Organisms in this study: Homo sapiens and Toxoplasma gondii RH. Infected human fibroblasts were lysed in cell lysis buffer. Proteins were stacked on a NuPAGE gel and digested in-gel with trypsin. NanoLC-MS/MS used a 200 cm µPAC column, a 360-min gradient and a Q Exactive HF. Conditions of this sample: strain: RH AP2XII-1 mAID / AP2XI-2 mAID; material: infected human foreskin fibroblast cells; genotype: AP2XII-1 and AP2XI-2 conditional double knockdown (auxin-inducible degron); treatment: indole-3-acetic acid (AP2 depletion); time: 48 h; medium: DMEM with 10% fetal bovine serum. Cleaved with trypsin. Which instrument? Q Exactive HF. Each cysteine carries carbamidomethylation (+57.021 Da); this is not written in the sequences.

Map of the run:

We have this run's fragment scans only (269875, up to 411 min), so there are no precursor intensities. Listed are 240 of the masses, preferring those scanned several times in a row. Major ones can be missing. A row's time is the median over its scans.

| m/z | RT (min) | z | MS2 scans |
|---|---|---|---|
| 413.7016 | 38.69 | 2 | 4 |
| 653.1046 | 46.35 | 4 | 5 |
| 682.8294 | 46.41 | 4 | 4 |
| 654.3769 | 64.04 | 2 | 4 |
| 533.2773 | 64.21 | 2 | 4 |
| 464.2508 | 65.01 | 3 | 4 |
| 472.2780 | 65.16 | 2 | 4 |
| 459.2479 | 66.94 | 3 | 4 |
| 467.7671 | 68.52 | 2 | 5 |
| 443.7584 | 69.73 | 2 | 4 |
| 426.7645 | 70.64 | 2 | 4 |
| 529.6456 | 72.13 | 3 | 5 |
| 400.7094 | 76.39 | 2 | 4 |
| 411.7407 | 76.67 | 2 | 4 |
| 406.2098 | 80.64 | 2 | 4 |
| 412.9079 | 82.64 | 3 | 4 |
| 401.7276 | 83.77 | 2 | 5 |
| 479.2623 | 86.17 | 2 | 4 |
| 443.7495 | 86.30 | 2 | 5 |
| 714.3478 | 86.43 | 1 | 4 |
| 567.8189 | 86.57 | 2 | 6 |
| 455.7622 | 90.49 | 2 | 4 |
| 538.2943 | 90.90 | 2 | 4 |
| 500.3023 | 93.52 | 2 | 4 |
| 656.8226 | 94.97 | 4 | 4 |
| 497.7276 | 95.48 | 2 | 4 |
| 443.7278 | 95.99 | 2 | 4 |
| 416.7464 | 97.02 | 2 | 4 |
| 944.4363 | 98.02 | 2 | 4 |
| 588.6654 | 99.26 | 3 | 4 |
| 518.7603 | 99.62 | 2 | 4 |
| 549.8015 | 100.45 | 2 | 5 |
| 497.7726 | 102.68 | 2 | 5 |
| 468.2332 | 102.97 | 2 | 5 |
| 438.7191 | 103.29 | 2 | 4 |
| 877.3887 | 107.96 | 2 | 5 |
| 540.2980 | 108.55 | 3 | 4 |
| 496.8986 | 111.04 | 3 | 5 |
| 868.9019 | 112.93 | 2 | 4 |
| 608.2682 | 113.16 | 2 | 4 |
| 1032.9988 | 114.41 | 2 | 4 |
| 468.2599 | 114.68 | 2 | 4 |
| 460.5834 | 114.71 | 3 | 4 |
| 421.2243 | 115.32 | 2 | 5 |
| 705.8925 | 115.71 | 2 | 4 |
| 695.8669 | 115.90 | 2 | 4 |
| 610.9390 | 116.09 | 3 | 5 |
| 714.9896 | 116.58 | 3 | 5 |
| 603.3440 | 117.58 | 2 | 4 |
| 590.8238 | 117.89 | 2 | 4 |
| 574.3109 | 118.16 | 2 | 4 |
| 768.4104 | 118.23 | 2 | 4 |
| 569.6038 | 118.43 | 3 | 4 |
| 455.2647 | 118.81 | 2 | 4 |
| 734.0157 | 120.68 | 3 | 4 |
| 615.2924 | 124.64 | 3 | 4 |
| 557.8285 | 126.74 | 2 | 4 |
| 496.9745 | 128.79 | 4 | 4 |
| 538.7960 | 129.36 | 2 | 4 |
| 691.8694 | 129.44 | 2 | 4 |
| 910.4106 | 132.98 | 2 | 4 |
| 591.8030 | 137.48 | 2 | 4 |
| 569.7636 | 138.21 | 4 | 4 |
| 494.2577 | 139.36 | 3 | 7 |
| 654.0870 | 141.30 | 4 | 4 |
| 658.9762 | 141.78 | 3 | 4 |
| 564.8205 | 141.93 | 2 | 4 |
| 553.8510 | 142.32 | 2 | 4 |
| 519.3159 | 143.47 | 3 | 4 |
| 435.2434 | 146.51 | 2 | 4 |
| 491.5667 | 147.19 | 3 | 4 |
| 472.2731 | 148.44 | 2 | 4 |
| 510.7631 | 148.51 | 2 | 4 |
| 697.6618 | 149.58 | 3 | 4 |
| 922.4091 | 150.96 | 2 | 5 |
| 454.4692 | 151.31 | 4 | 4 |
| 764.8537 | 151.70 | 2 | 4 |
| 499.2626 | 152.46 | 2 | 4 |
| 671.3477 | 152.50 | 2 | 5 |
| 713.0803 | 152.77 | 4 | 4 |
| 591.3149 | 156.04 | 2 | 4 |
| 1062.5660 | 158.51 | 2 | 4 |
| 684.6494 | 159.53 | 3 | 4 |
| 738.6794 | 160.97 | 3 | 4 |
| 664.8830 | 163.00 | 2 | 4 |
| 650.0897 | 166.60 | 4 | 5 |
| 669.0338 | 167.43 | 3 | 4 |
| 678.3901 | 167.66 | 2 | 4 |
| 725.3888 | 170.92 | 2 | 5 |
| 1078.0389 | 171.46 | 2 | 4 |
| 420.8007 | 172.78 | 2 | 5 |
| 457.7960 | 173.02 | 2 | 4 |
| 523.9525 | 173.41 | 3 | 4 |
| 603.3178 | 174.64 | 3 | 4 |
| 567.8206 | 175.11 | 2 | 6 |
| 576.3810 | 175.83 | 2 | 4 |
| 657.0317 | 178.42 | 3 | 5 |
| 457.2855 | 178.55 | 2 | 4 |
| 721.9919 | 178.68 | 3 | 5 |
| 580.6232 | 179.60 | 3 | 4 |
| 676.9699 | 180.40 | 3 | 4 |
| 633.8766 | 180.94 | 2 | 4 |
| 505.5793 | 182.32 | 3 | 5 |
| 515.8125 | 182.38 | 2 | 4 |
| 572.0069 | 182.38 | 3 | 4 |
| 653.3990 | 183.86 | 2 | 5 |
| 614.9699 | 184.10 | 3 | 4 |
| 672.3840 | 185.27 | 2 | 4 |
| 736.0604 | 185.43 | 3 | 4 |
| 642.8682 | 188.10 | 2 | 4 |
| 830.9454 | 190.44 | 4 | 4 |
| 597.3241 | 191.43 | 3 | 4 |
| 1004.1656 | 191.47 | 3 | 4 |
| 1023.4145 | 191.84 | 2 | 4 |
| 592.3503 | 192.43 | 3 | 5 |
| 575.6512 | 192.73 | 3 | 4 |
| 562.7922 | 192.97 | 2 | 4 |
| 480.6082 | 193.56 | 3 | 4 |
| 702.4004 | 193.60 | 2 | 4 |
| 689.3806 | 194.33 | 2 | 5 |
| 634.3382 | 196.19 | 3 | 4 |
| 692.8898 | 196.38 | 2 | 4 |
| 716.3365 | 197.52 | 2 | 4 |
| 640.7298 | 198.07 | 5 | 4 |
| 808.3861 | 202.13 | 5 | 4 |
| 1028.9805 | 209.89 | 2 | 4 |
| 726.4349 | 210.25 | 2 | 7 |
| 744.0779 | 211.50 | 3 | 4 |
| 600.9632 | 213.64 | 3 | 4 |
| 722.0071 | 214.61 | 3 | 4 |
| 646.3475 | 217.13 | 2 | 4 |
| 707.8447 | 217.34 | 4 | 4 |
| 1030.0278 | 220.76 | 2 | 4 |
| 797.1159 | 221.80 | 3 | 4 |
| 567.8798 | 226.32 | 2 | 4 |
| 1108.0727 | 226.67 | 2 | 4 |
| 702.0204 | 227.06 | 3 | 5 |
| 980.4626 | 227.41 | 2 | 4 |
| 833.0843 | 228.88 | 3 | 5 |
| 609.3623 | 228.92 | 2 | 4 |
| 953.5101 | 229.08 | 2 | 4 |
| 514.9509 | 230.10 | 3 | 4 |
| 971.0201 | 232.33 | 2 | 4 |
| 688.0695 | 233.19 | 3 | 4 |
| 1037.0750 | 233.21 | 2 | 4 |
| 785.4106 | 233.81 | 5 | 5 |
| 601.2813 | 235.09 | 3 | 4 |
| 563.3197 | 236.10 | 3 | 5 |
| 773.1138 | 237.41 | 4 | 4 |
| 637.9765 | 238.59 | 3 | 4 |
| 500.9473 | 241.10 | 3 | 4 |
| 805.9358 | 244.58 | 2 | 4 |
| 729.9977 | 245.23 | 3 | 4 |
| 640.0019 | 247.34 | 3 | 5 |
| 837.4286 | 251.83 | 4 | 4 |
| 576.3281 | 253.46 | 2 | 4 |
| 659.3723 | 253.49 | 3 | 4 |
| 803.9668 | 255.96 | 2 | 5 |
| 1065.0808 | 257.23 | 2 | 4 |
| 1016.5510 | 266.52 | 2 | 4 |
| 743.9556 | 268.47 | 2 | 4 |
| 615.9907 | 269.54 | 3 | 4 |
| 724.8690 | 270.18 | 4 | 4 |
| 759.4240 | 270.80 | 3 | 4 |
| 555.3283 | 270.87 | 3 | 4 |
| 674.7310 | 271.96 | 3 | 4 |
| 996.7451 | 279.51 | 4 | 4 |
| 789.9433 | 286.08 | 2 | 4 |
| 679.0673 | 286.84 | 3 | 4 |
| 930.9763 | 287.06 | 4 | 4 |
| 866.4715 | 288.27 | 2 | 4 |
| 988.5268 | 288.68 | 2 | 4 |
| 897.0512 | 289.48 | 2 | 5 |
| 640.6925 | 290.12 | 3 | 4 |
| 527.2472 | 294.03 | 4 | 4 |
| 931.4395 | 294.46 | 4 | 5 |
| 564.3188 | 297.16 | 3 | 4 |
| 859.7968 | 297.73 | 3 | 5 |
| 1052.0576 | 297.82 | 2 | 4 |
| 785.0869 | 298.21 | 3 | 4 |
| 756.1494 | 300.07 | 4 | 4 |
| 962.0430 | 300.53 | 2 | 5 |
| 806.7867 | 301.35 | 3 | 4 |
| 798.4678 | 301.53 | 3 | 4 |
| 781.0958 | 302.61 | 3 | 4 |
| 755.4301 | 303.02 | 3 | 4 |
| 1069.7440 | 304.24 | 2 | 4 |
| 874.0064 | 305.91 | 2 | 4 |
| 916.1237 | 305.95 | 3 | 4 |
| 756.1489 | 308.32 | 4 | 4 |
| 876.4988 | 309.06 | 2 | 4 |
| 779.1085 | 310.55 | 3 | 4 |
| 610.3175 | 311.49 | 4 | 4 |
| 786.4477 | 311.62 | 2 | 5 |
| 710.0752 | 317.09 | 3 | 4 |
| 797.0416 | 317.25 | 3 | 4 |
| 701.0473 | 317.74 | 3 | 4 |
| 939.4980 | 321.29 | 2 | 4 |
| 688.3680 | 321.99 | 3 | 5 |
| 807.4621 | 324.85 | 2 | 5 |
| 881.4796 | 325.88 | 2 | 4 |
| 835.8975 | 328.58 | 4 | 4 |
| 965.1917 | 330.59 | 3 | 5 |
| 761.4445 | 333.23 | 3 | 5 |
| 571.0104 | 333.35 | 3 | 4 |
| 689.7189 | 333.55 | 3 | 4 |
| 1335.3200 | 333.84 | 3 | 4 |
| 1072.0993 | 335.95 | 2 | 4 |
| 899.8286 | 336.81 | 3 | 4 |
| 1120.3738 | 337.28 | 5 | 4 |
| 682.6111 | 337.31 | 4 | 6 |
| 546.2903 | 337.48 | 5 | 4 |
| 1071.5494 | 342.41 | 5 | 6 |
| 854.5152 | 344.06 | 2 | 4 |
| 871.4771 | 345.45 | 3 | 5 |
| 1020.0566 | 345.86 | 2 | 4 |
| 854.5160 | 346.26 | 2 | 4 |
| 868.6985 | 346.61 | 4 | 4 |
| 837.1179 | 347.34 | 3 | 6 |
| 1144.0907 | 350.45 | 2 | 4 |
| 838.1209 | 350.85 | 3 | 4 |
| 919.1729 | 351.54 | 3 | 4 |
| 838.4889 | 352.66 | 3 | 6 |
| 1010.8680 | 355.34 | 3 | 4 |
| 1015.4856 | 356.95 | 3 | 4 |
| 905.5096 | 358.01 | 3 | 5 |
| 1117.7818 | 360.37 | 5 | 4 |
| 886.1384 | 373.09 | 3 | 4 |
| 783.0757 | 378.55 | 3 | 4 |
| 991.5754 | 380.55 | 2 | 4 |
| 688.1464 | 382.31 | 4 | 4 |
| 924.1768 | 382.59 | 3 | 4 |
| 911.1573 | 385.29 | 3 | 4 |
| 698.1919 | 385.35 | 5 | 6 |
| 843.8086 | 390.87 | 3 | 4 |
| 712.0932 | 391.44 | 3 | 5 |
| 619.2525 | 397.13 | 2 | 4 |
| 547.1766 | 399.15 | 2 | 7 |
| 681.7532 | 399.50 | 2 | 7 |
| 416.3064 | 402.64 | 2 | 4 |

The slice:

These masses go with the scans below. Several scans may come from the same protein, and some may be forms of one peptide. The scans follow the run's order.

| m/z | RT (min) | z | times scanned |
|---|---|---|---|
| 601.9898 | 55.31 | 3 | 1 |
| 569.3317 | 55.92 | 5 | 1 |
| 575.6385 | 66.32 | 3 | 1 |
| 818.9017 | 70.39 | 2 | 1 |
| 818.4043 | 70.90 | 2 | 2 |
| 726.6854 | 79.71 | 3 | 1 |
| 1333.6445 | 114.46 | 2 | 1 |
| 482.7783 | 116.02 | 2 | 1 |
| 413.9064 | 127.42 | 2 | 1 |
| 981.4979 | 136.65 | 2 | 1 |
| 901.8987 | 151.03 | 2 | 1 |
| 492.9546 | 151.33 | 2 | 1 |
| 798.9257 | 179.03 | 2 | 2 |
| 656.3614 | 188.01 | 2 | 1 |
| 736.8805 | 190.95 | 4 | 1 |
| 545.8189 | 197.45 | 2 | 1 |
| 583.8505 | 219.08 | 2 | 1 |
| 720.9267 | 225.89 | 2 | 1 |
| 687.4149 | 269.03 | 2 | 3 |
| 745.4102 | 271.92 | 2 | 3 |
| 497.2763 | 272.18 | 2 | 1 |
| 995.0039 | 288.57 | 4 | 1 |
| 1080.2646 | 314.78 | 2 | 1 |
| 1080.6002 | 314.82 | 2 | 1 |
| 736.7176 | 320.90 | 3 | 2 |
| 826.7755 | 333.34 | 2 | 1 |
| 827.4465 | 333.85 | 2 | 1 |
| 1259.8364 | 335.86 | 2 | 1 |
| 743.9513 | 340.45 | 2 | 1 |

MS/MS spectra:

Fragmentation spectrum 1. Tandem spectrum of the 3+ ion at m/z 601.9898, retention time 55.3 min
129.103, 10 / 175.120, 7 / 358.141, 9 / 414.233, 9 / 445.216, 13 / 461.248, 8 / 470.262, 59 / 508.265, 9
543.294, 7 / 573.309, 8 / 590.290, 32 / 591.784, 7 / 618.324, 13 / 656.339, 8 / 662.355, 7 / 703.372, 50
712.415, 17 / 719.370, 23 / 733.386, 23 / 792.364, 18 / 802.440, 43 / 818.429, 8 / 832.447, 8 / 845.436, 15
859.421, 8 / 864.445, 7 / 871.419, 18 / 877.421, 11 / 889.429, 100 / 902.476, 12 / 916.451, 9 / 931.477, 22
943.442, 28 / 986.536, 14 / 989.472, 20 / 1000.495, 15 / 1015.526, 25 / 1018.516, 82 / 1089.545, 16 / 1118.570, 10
Annotation:
792.364,y7+
889.429,y8+
445.216,y8++
1118.570,y10+
733.386,y13++
129.103,y1-H2O+
871.419,y8-H2O+
1000.495,y9-NH3+
902.476,p++
Possible identities: {"IPQYLATKPTDTEAQK": "very likely, 90%"}

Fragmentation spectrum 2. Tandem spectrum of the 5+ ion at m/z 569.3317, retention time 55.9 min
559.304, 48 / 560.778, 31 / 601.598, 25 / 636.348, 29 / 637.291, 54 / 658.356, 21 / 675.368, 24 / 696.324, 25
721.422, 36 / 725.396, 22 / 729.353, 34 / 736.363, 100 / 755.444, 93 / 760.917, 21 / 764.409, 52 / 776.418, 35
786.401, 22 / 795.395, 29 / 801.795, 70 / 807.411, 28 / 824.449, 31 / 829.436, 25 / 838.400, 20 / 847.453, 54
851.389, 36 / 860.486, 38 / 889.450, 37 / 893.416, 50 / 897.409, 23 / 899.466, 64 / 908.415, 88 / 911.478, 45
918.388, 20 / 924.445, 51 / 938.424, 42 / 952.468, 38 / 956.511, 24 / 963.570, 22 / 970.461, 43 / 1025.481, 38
Annotation: nothing assigned
Possible identities: unknown

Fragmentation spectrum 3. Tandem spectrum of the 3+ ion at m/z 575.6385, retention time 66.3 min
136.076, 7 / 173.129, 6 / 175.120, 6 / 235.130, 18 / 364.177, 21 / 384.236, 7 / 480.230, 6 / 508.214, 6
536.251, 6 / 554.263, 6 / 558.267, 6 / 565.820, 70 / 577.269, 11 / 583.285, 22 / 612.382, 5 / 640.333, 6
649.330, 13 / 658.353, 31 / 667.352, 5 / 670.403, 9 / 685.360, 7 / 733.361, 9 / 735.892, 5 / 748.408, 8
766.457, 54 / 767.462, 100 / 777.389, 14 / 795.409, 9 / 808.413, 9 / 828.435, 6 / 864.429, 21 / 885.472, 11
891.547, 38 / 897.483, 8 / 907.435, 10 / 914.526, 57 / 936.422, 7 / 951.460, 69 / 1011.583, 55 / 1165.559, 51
Annotation:
658.353,y6+
795.409,y7+
1165.559,y11+
583.285,y11++
640.333,y6-H2O+
777.389,y7-H2O+
136.076,immonium Y
Possible identities: {"VYALLPDSAHPSAQQK": "toss-up, 60%"}

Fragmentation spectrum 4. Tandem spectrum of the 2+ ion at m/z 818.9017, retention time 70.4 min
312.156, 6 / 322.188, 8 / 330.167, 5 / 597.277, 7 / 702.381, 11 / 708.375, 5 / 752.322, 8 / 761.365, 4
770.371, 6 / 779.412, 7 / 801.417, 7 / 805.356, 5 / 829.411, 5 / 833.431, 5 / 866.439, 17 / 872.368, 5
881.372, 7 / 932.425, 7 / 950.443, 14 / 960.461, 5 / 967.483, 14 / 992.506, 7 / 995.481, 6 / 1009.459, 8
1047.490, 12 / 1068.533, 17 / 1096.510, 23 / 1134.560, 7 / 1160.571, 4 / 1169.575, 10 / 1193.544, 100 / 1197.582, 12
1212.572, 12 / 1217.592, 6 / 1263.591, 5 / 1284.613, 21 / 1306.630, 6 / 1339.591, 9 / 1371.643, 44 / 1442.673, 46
Annotation:
322.188,y2+
752.322,y6+
881.372,y7+
1009.459,y8+
1193.544,y10+
597.277,y10++
1306.630,y11+
330.167,b3+
312.156,b3-H2O+
Possible identities: {"DITLPSKEGEEDFR as its M+1 isotope": "near certain, 99%"}

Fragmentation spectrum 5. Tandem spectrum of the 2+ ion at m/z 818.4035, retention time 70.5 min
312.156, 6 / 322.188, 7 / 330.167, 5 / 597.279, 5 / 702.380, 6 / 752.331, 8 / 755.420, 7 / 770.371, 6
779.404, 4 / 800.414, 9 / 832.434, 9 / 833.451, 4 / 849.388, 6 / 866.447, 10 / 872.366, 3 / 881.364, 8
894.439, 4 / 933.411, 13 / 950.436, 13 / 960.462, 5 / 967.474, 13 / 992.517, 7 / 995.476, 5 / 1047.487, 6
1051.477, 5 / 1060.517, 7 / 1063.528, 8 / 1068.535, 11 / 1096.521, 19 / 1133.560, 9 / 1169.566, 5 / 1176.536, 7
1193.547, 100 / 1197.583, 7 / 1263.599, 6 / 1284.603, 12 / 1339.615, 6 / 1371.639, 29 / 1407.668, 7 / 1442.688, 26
Annotation:
322.188,y2+
752.331,y6+
881.364,y7+
1193.547,y10+
597.279,y10++
1407.668,y12+
330.167,b3+
755.420,b7+
1176.536,y10-NH3+
312.156,b3-H2O+
Possible identities: {"DITLPSKEGEEDFR": "very likely, 90%"}

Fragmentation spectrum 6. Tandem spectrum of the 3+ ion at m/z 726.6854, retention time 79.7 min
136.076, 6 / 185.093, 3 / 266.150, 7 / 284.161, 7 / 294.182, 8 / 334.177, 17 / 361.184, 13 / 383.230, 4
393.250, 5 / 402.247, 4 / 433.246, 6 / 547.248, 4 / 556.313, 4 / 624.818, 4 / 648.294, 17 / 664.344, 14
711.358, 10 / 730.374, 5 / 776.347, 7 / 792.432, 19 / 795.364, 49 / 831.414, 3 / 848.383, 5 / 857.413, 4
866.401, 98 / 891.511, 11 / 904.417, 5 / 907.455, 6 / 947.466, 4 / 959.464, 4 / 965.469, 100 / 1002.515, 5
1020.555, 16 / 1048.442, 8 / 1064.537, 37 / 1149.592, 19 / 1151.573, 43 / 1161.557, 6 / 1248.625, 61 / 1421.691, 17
Annotation:
402.247,y3+
664.344,y5+
792.432,y6+
891.511,y7+
1020.555,y8+
1149.592,y9+
1421.691,y12+
711.358,y12++
857.413,y14++
136.076,immonium Y
Possible identities: {"VTYTEYGNTEEVKFDQVR": "very likely, 90%"}
Likely also present: TTPSVVAFTADGER, 2+, precursor 725.87. Ions: y3+ 361.184, y5+ 547.248, y6+ 648.294, y7+ 795.364, y8+ 866.401, y9+ 965.469, y10+ 1064.537, y11+ 1151.573, y12+ 1248.625

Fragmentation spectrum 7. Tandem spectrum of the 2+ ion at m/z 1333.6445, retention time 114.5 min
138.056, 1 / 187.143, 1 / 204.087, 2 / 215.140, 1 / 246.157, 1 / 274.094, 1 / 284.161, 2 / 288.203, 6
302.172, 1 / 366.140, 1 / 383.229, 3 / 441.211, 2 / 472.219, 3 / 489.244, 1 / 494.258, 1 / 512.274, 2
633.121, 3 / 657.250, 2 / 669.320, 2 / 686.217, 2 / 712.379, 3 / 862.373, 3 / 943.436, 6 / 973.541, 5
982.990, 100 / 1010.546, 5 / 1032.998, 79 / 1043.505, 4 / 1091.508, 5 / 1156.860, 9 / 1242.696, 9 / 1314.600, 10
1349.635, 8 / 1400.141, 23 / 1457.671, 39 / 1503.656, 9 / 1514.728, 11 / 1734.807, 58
Annotation: nothing assigned
Possible identities: no reliable match

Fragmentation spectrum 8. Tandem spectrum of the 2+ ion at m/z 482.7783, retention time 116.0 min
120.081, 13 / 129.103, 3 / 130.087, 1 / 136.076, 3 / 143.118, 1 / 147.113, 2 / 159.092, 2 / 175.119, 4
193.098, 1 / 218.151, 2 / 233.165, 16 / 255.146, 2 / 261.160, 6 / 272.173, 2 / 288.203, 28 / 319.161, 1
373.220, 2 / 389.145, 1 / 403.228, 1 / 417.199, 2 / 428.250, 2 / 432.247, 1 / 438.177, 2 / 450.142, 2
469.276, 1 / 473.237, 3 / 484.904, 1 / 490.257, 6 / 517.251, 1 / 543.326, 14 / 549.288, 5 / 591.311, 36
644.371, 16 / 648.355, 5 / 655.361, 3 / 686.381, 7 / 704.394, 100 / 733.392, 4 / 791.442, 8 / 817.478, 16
Annotation:
175.119,y1+
288.203,y2+
403.228,y3+
490.257,y4+
591.311,y5+
704.394,y6+
817.478,y7+
261.160,b2+
473.237,y4-NH3+
686.381,y6-H2O+
233.165,a2+
417.199,internal-LTSD
120.081,immonium F
Possible identities: {"FLLTSDLR": "near certain, 99%"}
Likely also present: GLFTGLTPR, 2+, precursor 481.28. Ions: y2+ 272.173, y3+ 373.220, y5+ 543.326, y6+ 644.371, y7+ 791.442

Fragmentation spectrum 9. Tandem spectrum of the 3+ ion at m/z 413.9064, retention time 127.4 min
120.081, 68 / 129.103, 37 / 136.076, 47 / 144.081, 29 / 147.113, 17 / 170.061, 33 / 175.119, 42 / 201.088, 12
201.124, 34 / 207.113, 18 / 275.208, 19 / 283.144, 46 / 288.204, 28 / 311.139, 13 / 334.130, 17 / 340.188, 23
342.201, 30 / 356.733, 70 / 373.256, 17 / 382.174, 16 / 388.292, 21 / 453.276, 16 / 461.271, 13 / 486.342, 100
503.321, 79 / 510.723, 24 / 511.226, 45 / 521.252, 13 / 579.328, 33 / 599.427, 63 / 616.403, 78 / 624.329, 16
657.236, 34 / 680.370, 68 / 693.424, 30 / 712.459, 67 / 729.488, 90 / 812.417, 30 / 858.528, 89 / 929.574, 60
Annotation:
147.113,y1+
275.208,y2+
388.292,y3+
503.321,y4+
616.403,y5+
729.488,y6+
858.528,y7+
929.574,y8+
311.139,b2+
382.174,b3+
511.226,b4+
129.103,y1-H2O+
712.459,y6-NH3+
356.733,y6-NH3++
283.144,a2+
201.088,internal-AE
342.201,internal-ILD
120.081,immonium F
136.076,immonium Y
Possible identities: {"FYAEILDLKK": "near certain, 99%"}

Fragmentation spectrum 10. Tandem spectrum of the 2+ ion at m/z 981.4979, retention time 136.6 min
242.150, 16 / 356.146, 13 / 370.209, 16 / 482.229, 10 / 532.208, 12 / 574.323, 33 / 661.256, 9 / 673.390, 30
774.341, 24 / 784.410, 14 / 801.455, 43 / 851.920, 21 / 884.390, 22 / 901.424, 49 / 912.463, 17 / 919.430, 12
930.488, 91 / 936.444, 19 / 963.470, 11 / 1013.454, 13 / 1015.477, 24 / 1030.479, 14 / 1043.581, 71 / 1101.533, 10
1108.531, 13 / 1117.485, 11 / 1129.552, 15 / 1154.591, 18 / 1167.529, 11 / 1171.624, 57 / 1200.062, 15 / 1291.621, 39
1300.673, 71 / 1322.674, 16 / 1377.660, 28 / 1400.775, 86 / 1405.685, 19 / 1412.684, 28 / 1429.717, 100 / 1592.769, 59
Annotation:
574.323,y5+
673.390,y6+
801.455,y7+
930.488,y8+
1043.581,y9+
1171.624,y10+
1300.673,y11+
1429.717,y12+
1592.769,y13+
242.150,b2+
370.209,b3+
919.430,b7+
784.410,y7-NH3+
912.463,y8-H2O+
1154.591,y10-NH3+
1412.684,y12-NH3+
851.920,y14-H2O++
774.341,b6-NH3+
1015.477,b8-NH3+
Possible identities: {"LQQYEEQLEQVNEALK": "near certain, 99%"}

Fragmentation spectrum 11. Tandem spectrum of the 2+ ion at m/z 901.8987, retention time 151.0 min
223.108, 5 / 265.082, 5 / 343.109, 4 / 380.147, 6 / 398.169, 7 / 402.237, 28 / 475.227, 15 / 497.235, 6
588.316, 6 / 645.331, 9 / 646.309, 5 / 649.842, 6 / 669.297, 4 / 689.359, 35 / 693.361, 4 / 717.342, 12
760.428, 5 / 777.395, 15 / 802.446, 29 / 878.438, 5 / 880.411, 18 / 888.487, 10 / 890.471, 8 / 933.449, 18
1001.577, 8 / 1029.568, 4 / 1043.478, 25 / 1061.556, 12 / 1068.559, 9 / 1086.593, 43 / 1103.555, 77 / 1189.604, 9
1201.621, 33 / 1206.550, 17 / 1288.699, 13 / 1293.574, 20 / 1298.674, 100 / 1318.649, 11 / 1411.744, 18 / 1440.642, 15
Annotation:
402.237,y4+
646.309,y6+
717.342,y7+
880.411,y8+
1043.478,y9+
1206.550,y10+
1293.574,y11+
1440.642,y12+
Possible identities: {"GGTFFSYYYAEDPASK": "near certain, 99%"}

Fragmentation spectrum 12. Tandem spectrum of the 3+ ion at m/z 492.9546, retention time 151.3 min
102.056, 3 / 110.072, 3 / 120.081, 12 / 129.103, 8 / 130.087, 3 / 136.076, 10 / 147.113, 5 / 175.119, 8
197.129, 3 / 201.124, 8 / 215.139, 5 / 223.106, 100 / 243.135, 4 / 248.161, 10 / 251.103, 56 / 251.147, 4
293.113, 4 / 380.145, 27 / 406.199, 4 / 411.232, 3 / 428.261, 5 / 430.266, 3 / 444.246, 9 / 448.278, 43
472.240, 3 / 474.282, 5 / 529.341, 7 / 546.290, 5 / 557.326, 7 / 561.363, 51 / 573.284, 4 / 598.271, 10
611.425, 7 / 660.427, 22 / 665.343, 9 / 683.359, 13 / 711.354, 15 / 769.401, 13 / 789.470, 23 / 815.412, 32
Annotation:
147.113,y1+
248.161,y2+
448.278,y4+
561.363,y5+
660.427,y6+
789.470,y7+
444.246,b4+
557.326,b5+
815.412,b7+
129.103,y1-H2O+
130.087,y1-NH3+
430.266,y4-H2O+
102.056,immonium E
Possible identities: {"LKSDLEEVISLTK as its M+2 isotope": "near certain, 99%"}

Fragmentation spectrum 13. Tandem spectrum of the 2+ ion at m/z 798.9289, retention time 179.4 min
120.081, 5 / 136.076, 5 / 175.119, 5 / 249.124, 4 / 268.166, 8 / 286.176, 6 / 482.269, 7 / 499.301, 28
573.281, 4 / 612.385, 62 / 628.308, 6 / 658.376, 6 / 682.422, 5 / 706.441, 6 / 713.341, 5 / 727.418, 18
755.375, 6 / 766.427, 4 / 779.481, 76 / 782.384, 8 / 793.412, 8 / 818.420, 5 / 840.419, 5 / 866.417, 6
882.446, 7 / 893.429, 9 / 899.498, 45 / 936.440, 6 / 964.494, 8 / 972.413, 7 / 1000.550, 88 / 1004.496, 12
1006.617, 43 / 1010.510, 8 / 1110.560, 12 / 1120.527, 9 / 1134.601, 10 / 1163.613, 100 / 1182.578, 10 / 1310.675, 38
Annotation:
175.119,y1+
499.301,y4+
612.385,y5+
727.418,y6+
899.498,y8+
1000.550,y9+
1163.613,y10+
1310.675,y11+
286.176,b3+
482.269,y4-NH3+
268.166,b3-H2O+
249.124,internal-TF
120.081,immonium F
136.076,immonium Y
Possible identities: {"AITFYTTADIPNLR as its M+1 isotope": "near certain, 99%"}

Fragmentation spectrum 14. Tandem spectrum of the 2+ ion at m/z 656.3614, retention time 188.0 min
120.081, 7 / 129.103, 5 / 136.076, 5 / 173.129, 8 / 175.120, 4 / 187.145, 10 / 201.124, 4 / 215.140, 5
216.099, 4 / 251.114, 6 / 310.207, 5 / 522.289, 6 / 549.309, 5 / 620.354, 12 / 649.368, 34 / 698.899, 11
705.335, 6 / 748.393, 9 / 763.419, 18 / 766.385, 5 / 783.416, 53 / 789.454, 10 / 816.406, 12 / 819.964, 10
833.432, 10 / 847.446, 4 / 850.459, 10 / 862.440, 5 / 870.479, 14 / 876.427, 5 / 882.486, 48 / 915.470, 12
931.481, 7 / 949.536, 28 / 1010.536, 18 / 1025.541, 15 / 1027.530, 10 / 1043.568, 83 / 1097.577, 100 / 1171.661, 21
Annotation:
175.120,y1+
620.354,y5+
783.416,y6+
882.486,y7+
1010.536,y8+
1097.577,y9+
215.140,b2+
766.385,y6-NH3+
187.145,a2+
173.129,internal-IS-CO
201.124,internal-IS
216.099,internal-SQ
120.081,immonium F
136.076,immonium Y
Possible identities: {"TISQVYANLFR": "near certain, 99%"}

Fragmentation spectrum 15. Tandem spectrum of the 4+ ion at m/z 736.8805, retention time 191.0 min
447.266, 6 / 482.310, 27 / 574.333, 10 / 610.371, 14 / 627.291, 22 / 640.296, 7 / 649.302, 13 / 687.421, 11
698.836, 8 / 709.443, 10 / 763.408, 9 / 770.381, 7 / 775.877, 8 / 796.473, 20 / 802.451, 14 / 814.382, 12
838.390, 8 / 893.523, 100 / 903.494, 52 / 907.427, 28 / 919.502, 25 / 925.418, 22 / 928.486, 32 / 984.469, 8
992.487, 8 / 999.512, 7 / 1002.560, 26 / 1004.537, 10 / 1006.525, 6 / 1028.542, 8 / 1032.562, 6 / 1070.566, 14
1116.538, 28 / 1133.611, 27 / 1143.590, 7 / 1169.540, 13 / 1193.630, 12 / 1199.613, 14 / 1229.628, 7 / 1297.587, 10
Annotation: nothing assigned
Possible identities: no reliable match
Several fragments fit a peptide of similar m/z: FGGEHVPNSPFQVTALAGDQPSVQPPLR, 4+, precursor 737.13. Ions: y4+ 482.310, y5+ 610.371, b6+ 627.291, y7+ 796.473, y8+ 893.523, b9+ 925.418, b11+ 1169.540, y11+ 1193.630

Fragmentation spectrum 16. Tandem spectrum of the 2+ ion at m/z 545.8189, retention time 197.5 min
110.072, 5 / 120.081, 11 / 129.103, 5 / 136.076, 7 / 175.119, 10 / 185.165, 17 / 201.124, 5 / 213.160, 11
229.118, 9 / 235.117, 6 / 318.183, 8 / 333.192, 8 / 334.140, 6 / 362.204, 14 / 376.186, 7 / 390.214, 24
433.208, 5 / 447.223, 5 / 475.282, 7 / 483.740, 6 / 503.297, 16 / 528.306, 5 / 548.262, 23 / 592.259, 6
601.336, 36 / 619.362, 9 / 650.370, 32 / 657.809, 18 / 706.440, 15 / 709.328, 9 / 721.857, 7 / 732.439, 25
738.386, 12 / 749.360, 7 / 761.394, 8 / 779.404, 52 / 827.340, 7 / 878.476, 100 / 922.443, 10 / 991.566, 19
Annotation:
333.192,y2+
390.214,y3+
503.297,y4+
650.370,y5+
779.404,y6+
878.476,y7+
991.566,y8+
213.160,b2+
129.103,y1-H2O+
761.394,y6-H2O+
185.165,a2+
201.124,internal-VE-CO
229.118,internal-VE
318.183,internal-FIG
376.186,internal-VEF
447.223,internal-EFIG
120.081,immonium F
Possible identities: {"VLVEFIGWK": "near certain, 99%"}

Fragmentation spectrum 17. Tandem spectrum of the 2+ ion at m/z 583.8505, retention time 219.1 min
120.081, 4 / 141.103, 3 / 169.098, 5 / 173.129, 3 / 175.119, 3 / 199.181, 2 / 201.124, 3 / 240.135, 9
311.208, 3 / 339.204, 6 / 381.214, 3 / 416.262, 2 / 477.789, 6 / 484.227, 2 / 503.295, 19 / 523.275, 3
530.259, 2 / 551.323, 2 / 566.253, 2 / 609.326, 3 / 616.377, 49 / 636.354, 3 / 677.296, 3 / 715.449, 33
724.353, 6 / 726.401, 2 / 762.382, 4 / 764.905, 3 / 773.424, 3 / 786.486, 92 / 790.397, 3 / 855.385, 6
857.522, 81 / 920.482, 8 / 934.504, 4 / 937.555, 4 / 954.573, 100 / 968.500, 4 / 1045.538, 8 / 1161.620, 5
Annotation:
175.119,y1+
416.262,y3+
503.295,y4+
616.377,y5+
715.449,y6+
786.486,y7+
857.522,y8+
954.573,y9+
477.789,y9++
381.214,b4+
551.323,b6+
937.555,y9-NH3+
141.103,internal-PA-CO
169.098,internal-PA
173.129,internal-LS-CO
201.124,internal-LS
240.135,internal-PAA
339.204,internal-VPAA
Possible identities: {"(+42.01)-AVPAAVLSQLR": "near certain, 99%"}

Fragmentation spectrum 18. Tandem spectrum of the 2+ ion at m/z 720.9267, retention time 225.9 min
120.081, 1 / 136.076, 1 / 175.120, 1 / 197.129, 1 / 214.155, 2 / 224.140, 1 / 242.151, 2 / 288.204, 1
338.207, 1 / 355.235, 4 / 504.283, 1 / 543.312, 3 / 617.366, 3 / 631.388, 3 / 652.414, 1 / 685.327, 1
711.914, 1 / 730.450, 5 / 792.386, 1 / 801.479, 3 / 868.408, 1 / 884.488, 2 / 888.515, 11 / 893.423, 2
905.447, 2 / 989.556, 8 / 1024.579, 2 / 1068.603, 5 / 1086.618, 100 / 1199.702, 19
Annotation:
175.120,y1+
288.204,y2+
504.283,y4+
617.366,y5+
730.450,y6+
801.479,y7+
888.515,y8+
989.556,y9+
1086.618,y10+
1199.702,y11+
242.151,b2+
355.235,b3+
1068.603,y10-H2O+
224.140,b2-H2O+
338.207,b3-NH3+
214.155,a2+
711.914,p-H2O++
Possible identities: {"QLLPTSAILSEIR": "near certain, 99%"}

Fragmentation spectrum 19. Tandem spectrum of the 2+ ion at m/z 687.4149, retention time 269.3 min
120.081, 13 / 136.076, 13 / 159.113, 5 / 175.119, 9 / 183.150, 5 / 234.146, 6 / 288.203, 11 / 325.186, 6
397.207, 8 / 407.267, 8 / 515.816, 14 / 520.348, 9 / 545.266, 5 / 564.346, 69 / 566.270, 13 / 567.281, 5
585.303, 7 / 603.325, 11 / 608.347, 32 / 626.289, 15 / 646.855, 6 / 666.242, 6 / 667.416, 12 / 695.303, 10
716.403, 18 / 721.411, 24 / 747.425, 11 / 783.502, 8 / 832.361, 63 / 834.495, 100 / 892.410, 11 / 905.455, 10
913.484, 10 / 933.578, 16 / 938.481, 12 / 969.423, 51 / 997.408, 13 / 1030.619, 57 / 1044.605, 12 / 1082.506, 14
Annotation:
234.146,y2+
608.347,y5+
721.411,y6+
834.495,y7+
933.578,y8+
1030.619,y9+
515.816,y9++
564.346,y10++
407.267,internal-PPVL
520.348,internal-PPVLI
667.416,internal-PPVLIF
120.081,immonium F
Possible identities: {"FVPPVLIFVQSK": "near certain, 99%"}

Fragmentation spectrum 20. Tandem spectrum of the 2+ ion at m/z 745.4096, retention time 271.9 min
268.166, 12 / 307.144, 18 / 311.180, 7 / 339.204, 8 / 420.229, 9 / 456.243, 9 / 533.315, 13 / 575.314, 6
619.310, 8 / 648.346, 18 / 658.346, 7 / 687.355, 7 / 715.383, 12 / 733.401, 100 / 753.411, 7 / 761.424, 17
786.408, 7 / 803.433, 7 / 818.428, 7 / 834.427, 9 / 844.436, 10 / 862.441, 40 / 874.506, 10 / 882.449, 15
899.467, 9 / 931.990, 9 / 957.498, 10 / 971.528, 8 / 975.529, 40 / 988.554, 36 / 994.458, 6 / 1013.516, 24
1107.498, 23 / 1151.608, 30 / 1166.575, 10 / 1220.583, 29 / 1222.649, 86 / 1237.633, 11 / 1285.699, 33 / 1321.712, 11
Annotation:
307.144,y2+
420.229,y3+
533.315,y4+
648.346,y5+
761.424,y6+
874.506,y7+
988.554,y8+
1151.608,y9+
1222.649,y10+
1321.712,y11+
268.166,b3+
339.204,b4+
957.498,b9+
971.528,y8-NH3+
456.243,internal-NLLD
Possible identities: {"APVAYNLLDLICK": "near certain, 99%"}

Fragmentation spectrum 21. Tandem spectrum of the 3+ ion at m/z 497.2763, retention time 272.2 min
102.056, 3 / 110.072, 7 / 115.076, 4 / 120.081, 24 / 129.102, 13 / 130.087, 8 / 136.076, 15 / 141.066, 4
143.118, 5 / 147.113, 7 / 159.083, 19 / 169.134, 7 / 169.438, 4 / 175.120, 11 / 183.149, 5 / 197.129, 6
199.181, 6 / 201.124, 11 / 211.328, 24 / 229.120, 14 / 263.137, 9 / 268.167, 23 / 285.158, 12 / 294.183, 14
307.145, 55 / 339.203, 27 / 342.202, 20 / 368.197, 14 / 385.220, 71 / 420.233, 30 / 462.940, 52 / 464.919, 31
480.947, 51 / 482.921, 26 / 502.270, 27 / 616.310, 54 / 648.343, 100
Same neutral mass as scan 20, at another charge and at about the same time. Shared peaks include scan 20's b3+, b4+, y2+, y3+ and y5+.
Annotation:
147.113,y1+
307.145,y2+
420.233,y3+
648.343,y5+
268.167,b3+
339.203,b4+
502.270,b5+
616.310,b6+
129.102,y1-H2O+
130.087,y1-NH3+
169.134,internal-PV-CO
197.129,internal-PV
201.124,internal-LD-CO
229.120,internal-LD
342.202,internal-LLD
136.076,immonium Y
Possible identities: {"APVAYNLLDLICK": "near certain, 99%"}

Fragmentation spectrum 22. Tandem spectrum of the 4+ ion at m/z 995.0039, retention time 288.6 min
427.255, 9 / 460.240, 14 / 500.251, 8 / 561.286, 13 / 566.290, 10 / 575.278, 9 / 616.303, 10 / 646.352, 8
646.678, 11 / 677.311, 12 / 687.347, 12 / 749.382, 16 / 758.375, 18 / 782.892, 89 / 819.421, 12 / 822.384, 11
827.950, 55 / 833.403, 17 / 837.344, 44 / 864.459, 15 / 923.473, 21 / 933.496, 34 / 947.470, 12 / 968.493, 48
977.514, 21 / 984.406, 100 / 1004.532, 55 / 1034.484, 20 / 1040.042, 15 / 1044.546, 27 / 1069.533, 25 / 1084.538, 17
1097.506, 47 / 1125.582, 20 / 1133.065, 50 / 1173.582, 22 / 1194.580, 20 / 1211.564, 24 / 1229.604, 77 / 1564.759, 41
Annotation:
677.311,y6+
837.344,y7+
984.406,y8+
1097.506,y9+
864.459,b8+
827.950,b16++
933.496,b18++
646.352,b19+++
1004.532,b20++
1040.042,b21++
819.421,b16-NH3++
1125.582,b23-NH3++
Possible identities: {"LADSLLHNPVHISIGSPNAAATSIEQELLFCTNEEGK as its M+1 isotope": "very likely, 90%"}

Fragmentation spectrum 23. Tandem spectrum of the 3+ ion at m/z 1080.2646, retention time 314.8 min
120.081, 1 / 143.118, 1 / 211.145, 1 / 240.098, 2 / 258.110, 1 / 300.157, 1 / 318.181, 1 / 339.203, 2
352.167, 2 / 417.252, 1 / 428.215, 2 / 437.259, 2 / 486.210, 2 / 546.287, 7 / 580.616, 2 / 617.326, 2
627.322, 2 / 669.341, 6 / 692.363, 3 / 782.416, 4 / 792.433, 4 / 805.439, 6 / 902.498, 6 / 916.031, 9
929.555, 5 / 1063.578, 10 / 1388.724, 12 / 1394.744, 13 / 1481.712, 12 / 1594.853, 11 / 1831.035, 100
Annotation:
546.287,y6+
617.326,y7+
902.498,y10+
1394.744,y15+
1831.035,y19+
916.031,y19++
300.157,b3+
428.215,b4+
143.118,a2+
211.145,internal-PI
240.098,internal-EQ-H2O
258.110,internal-EQ
339.203,internal-PIQ
669.341,internal-PIQMQA
Possible identities: {"GIEQPTPIQMQAIPLLLGGQHLLATAPTGSGK as its M+1 isotope": "toss-up, 60%"}

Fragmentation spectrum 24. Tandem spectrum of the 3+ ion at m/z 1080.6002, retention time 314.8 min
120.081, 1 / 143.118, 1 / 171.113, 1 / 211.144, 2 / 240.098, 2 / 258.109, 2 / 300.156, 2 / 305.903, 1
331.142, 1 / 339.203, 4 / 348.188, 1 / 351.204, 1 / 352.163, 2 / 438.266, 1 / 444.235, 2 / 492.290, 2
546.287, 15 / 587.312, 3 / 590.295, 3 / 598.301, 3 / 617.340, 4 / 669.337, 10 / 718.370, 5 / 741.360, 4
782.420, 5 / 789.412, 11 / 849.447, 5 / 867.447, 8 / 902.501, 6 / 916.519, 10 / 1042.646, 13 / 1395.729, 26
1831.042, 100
Annotation:
348.188,y4+
546.287,y6+
718.370,y8+
789.412,y9+
902.501,y10+
1831.042,y19+
171.113,b2+
300.156,b3+
143.118,a2+
211.144,internal-PI
240.098,internal-EQ-H2O
258.109,internal-EQ
331.142,internal-MQA
339.203,internal-PIQ
492.290,internal-QHLL
598.301,internal-PIQMQ
669.337,internal-PIQMQA
Possible identities: {"GIEQPTPIQMQAIPLLLGGQHLLATAPTGSGK as its M+2 isotope": "likely, 70%", "GIEQPTPIQMQAIPLLLGGQ(+0.98)HLLATAPTGSGK as its M+1 isotope": "long shot, 20%"}
Deamidation and a 13C precursor both add about 1 Da.

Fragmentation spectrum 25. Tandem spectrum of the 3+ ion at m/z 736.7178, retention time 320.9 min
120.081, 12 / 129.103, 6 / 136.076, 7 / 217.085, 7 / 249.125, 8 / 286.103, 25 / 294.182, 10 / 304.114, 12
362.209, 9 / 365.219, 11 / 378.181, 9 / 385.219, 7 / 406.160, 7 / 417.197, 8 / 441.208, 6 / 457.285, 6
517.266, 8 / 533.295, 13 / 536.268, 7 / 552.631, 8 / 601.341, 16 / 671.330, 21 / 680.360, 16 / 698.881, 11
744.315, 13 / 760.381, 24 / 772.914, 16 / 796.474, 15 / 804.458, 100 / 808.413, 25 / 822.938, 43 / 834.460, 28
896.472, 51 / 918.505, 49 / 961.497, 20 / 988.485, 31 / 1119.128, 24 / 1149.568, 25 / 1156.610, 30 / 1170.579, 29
Annotation:
294.182,y2+
365.219,y3+
804.458,y8+
918.505,y9+
1170.579,y11+
698.881,y13++
822.938,y15++
896.472,y16++
304.114,b3+
417.197,b4+
129.103,y1-H2O+
286.103,b3-H2O+
249.125,internal-FT
362.209,internal-LFT
120.081,immonium F
Possible identities: {"SSELFTFLLDHNPSAALAFK": "very likely, 90%"}

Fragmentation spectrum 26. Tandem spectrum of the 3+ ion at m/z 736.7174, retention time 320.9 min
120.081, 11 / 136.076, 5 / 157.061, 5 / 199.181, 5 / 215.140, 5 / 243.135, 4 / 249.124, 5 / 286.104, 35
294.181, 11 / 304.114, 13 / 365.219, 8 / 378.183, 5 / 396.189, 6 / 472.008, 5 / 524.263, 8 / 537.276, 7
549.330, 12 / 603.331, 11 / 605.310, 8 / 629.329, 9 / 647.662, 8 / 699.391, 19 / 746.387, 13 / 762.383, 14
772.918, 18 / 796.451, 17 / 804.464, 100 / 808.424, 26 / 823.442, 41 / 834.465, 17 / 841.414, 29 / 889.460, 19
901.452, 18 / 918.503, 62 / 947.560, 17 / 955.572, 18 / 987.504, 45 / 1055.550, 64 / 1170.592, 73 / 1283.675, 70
The same precursor as scan 25 and at about the same time. The peaks in common include that scan's b3+, y2+, y3+, y8+, y9+ and y11+.
Annotation:
294.181,y2+
365.219,y3+
804.464,y8+
918.503,y9+
1055.550,y10+
1170.592,y11+
1283.675,y12+
304.114,b3+
157.061,b2-H2O+
286.104,b3-H2O+
215.140,internal-EL-CO
243.135,internal-EL
249.124,internal-FT
378.183,internal-FTF-H2O
396.189,internal-FTF
120.081,immonium F
Possible identities: {"SSELFTFLLDHNPSAALAFK": "very likely, 90%"}

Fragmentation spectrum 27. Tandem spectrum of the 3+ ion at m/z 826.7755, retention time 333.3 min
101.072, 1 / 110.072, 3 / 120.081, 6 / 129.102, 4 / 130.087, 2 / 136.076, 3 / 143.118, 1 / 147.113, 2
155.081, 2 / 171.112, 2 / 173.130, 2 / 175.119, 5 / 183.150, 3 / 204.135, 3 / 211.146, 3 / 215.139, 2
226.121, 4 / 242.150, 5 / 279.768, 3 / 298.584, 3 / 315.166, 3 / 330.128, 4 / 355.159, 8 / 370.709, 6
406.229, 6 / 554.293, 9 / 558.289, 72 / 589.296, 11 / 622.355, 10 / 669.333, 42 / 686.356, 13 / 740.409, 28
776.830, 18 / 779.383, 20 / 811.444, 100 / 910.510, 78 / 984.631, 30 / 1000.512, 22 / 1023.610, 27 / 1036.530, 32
Annotation:
147.113,y1+
204.135,y2+
558.289,y6+
686.356,y7+
740.409,b7+
370.709,b7++
811.444,b8+
406.229,b8++
910.510,b9+
1023.610,b10+
129.102,y1-H2O+
130.087,y1-NH3+
315.166,y3-H2O+
669.333,y7-NH3+
143.118,internal-AV-CO
155.081,internal-PG
171.112,internal-AV
215.139,internal-TL
226.121,internal-QP
242.150,internal-IQ
330.128,internal-AEE
101.072,immonium Q
110.072,immonium H
120.081,immonium F
Possible identities: {"HFGTLLAAVIQAEEALQQPGAEGK": "very likely, 90%"}

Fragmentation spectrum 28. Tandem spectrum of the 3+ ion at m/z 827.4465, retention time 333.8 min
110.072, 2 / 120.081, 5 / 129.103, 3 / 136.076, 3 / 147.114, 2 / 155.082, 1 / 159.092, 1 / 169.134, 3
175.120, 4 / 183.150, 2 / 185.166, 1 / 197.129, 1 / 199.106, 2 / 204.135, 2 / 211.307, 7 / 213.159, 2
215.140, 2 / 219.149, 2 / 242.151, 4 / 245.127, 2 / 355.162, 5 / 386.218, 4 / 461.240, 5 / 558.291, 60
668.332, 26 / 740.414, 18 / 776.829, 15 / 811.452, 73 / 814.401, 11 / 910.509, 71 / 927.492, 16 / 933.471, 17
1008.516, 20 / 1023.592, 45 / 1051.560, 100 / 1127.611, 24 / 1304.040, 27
Annotation:
147.114,y1+
204.135,y2+
461.240,y5+
558.291,y6+
814.401,y8+
927.492,y9+
740.414,b7+
811.452,b8+
910.509,b9+
1023.592,b10+
129.103,y1-H2O+
668.332,y7-H2O+
155.082,internal-PG
185.166,internal-VI-CO
197.129,internal-TL-H2O
213.159,internal-VI
215.140,internal-TL
242.151,internal-IQ
355.162,internal-PGAE
110.072,immonium H
120.081,immonium F
Possible identities: {"HFGTLLAAVIQAEEALQQPGAEGK as its M+2 isotope": "very likely, 90%"}

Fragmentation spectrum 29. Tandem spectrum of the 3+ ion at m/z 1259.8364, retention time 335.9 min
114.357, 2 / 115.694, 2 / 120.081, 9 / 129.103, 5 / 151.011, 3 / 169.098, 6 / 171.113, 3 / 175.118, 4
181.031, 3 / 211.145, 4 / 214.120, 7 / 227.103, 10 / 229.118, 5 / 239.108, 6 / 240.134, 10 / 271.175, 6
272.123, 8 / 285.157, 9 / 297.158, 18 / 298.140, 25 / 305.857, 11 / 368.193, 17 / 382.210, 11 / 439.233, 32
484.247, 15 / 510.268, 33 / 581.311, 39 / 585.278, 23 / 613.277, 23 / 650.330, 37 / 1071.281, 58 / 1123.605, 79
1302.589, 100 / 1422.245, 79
Annotation: nothing assigned
Possible identities: no reliable match

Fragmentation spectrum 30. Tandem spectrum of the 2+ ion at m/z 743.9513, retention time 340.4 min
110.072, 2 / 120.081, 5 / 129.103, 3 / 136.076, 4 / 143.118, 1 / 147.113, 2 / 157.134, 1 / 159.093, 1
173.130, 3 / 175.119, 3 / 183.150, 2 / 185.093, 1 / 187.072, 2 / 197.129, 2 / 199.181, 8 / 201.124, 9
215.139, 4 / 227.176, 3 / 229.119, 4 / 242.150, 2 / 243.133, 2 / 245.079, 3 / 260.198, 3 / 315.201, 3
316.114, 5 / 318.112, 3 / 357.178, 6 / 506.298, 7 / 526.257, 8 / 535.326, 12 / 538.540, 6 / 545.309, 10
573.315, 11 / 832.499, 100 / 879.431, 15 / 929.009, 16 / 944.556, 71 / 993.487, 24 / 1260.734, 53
Annotation:
147.113,y1+
260.198,y2+
535.326,y5+
832.499,y8+
1260.734,y12+
227.176,b2+
129.103,y1-H2O+
199.181,a2+
173.130,internal-LS-CO
185.093,internal-PS
201.124,internal-LS
229.119,internal-LD
242.150,internal-LGA
120.081,immonium F
Possible identities: {"LLSLDLPSLGAFLK": "toss-up, 60%"}

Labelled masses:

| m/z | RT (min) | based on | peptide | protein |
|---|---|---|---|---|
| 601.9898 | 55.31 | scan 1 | IPQYLATKPTDTEAQK | Malic enzyme (B9PSB7) |
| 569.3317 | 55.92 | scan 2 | no label | - |
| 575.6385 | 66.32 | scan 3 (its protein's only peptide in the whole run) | VYALLPDSAHPSAQQK (uncertain) | Transporter, major facilitator family domain containing protein (B9QN17), if the peptide is right (rests on one peptide) |
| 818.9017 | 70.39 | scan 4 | DITLPSKEGEEDFR as its M+1 isotope | RecQ-mediated genome instability protein 1 (A0A7J6K9E1) |
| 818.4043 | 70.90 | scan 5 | DITLPSKEGEEDFR | RecQ-mediated genome instability protein 1 (A0A7J6K9E1) |
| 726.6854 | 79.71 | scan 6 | VTYTEYGNTEEVKFDQVR | Malic enzyme (B9PSB7) |
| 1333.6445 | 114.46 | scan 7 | no label | - |
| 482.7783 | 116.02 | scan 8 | FLLTSDLR | RecQ-mediated genome instability protein 1 (A0A7J6K9E1) |
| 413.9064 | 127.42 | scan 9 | FYAEILDLKK | Malic enzyme (B9PSB7) |
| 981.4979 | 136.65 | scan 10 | LQQYEEQLEQVNEALK | Malic enzyme (B9PSB7) |
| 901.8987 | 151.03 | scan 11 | GGTFFSYYYAEDPASK | RecQ-mediated genome instability protein 1 (A0A7J6K9E1) |
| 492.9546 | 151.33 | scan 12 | LKSDLEEVISLTK as its M+2 isotope | Malic enzyme (B9PSB7) |
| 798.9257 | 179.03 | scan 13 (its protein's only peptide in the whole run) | AITFYTTADIPNLR as its M+1 isotope | RNA helicase (A0A125YJY1) (rests on one peptide) |
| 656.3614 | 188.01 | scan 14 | TISQVYANLFR | Vps52 / Sac2 family protein (A0A7J6K3C3) |
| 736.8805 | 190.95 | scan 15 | no label | - |
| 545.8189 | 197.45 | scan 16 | VLVEFIGWK | Malic enzyme (B9PSB7) |
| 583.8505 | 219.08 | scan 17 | (+42.01)-AVPAAVLSQLR | RecQ-mediated genome instability protein 1 (A0A7J6K9E1) |
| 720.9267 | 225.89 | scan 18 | QLLPTSAILSEIR | Vps52 / Sac2 family protein (A0A7J6K3C3) |
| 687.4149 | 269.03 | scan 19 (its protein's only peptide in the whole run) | FVPPVLIFVQSK | RNA helicase (A0A125YJY1) (rests on one peptide) |
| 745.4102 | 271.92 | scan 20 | APVAYNLLDLICK | RecQ-mediated genome instability protein 1 (A0A7J6K9E1) |
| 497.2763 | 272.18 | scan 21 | APVAYNLLDLICK | RecQ-mediated genome instability protein 1 (A0A7J6K9E1) |
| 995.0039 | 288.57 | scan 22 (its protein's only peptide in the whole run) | LADSLLHNPVHISIGSPNAAATSIEQELLFCTNEEGK as its M+1 isotope | RNA helicase (A0A125YJY1) (rests on one peptide) |
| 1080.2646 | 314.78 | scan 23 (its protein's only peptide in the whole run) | GIEQPTPIQMQAIPLLLGGQHLLATAPTGSGK as its M+1 isotope (uncertain) | RNA helicase (A0A125YJY1), if the peptide is right (rests on one peptide) |
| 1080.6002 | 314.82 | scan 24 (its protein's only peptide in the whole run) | GIEQPTPIQMQAIPLLLGGQHLLATAPTGSGK as its M+2 isotope (uncertain) | RNA helicase (A0A125YJY1) (rests on one peptide) |
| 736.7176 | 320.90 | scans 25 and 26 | SSELFTFLLDHNPSAALAFK | Vps52 / Sac2 family protein (A0A7J6K3C3) |
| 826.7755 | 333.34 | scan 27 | HFGTLLAAVIQAEEALQQPGAEGK | Vps52 / Sac2 family protein (A0A7J6K3C3) |
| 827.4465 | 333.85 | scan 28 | HFGTLLAAVIQAEEALQQPGAEGK as its M+2 isotope | Vps52 / Sac2 family protein (A0A7J6K3C3) |
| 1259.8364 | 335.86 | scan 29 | no label | - |
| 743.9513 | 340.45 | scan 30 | LLSLDLPSLGAFLK (uncertain) | Vps52 / Sac2 family protein (A0A7J6K3C3), if the peptide is right |

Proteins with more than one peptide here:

- Scans 1, 6, 9, 10, 12 and 16: 6 peptides of Malic enzyme (BN1205_033670, B9PSB7, Toxoplasma gondii). These scans cover residues 15-30, 41-53, 143-152, 159-167, 219-236 and 260-275 of its 370 residues.
- Scans 4, 5, 8, 11, 17, 20 and 21: 5 peptides of RecQ-mediated genome instability protein 1 (TGRH88_023580, A0A7J6K9E1, Toxoplasma gondii). These scans cover residues 2-12, 58-65, 99-112, 371-383 and 469-484 of its 596 residues.
- Scans 13, 19, 22 and 24: 4 peptides of RNA helicase (TGVEG_253090, A0A125YJY1, Toxoplasma gondii). These scans cover residues 241-272, 414-450, 463-474 and 564-577 of its 655 residues. Scan 23 may belong here too.
- Scans 14, 18, 25, 26, 27 and 28: 4 peptides of Vps52 / Sac2 family protein (TGRH88_071190, A0A7J6K3C3, Toxoplasma gondii). These scans cover residues 289-308, 314-324, 744-767 and 847-859 of its 865 residues. Scan 30 may belong here too.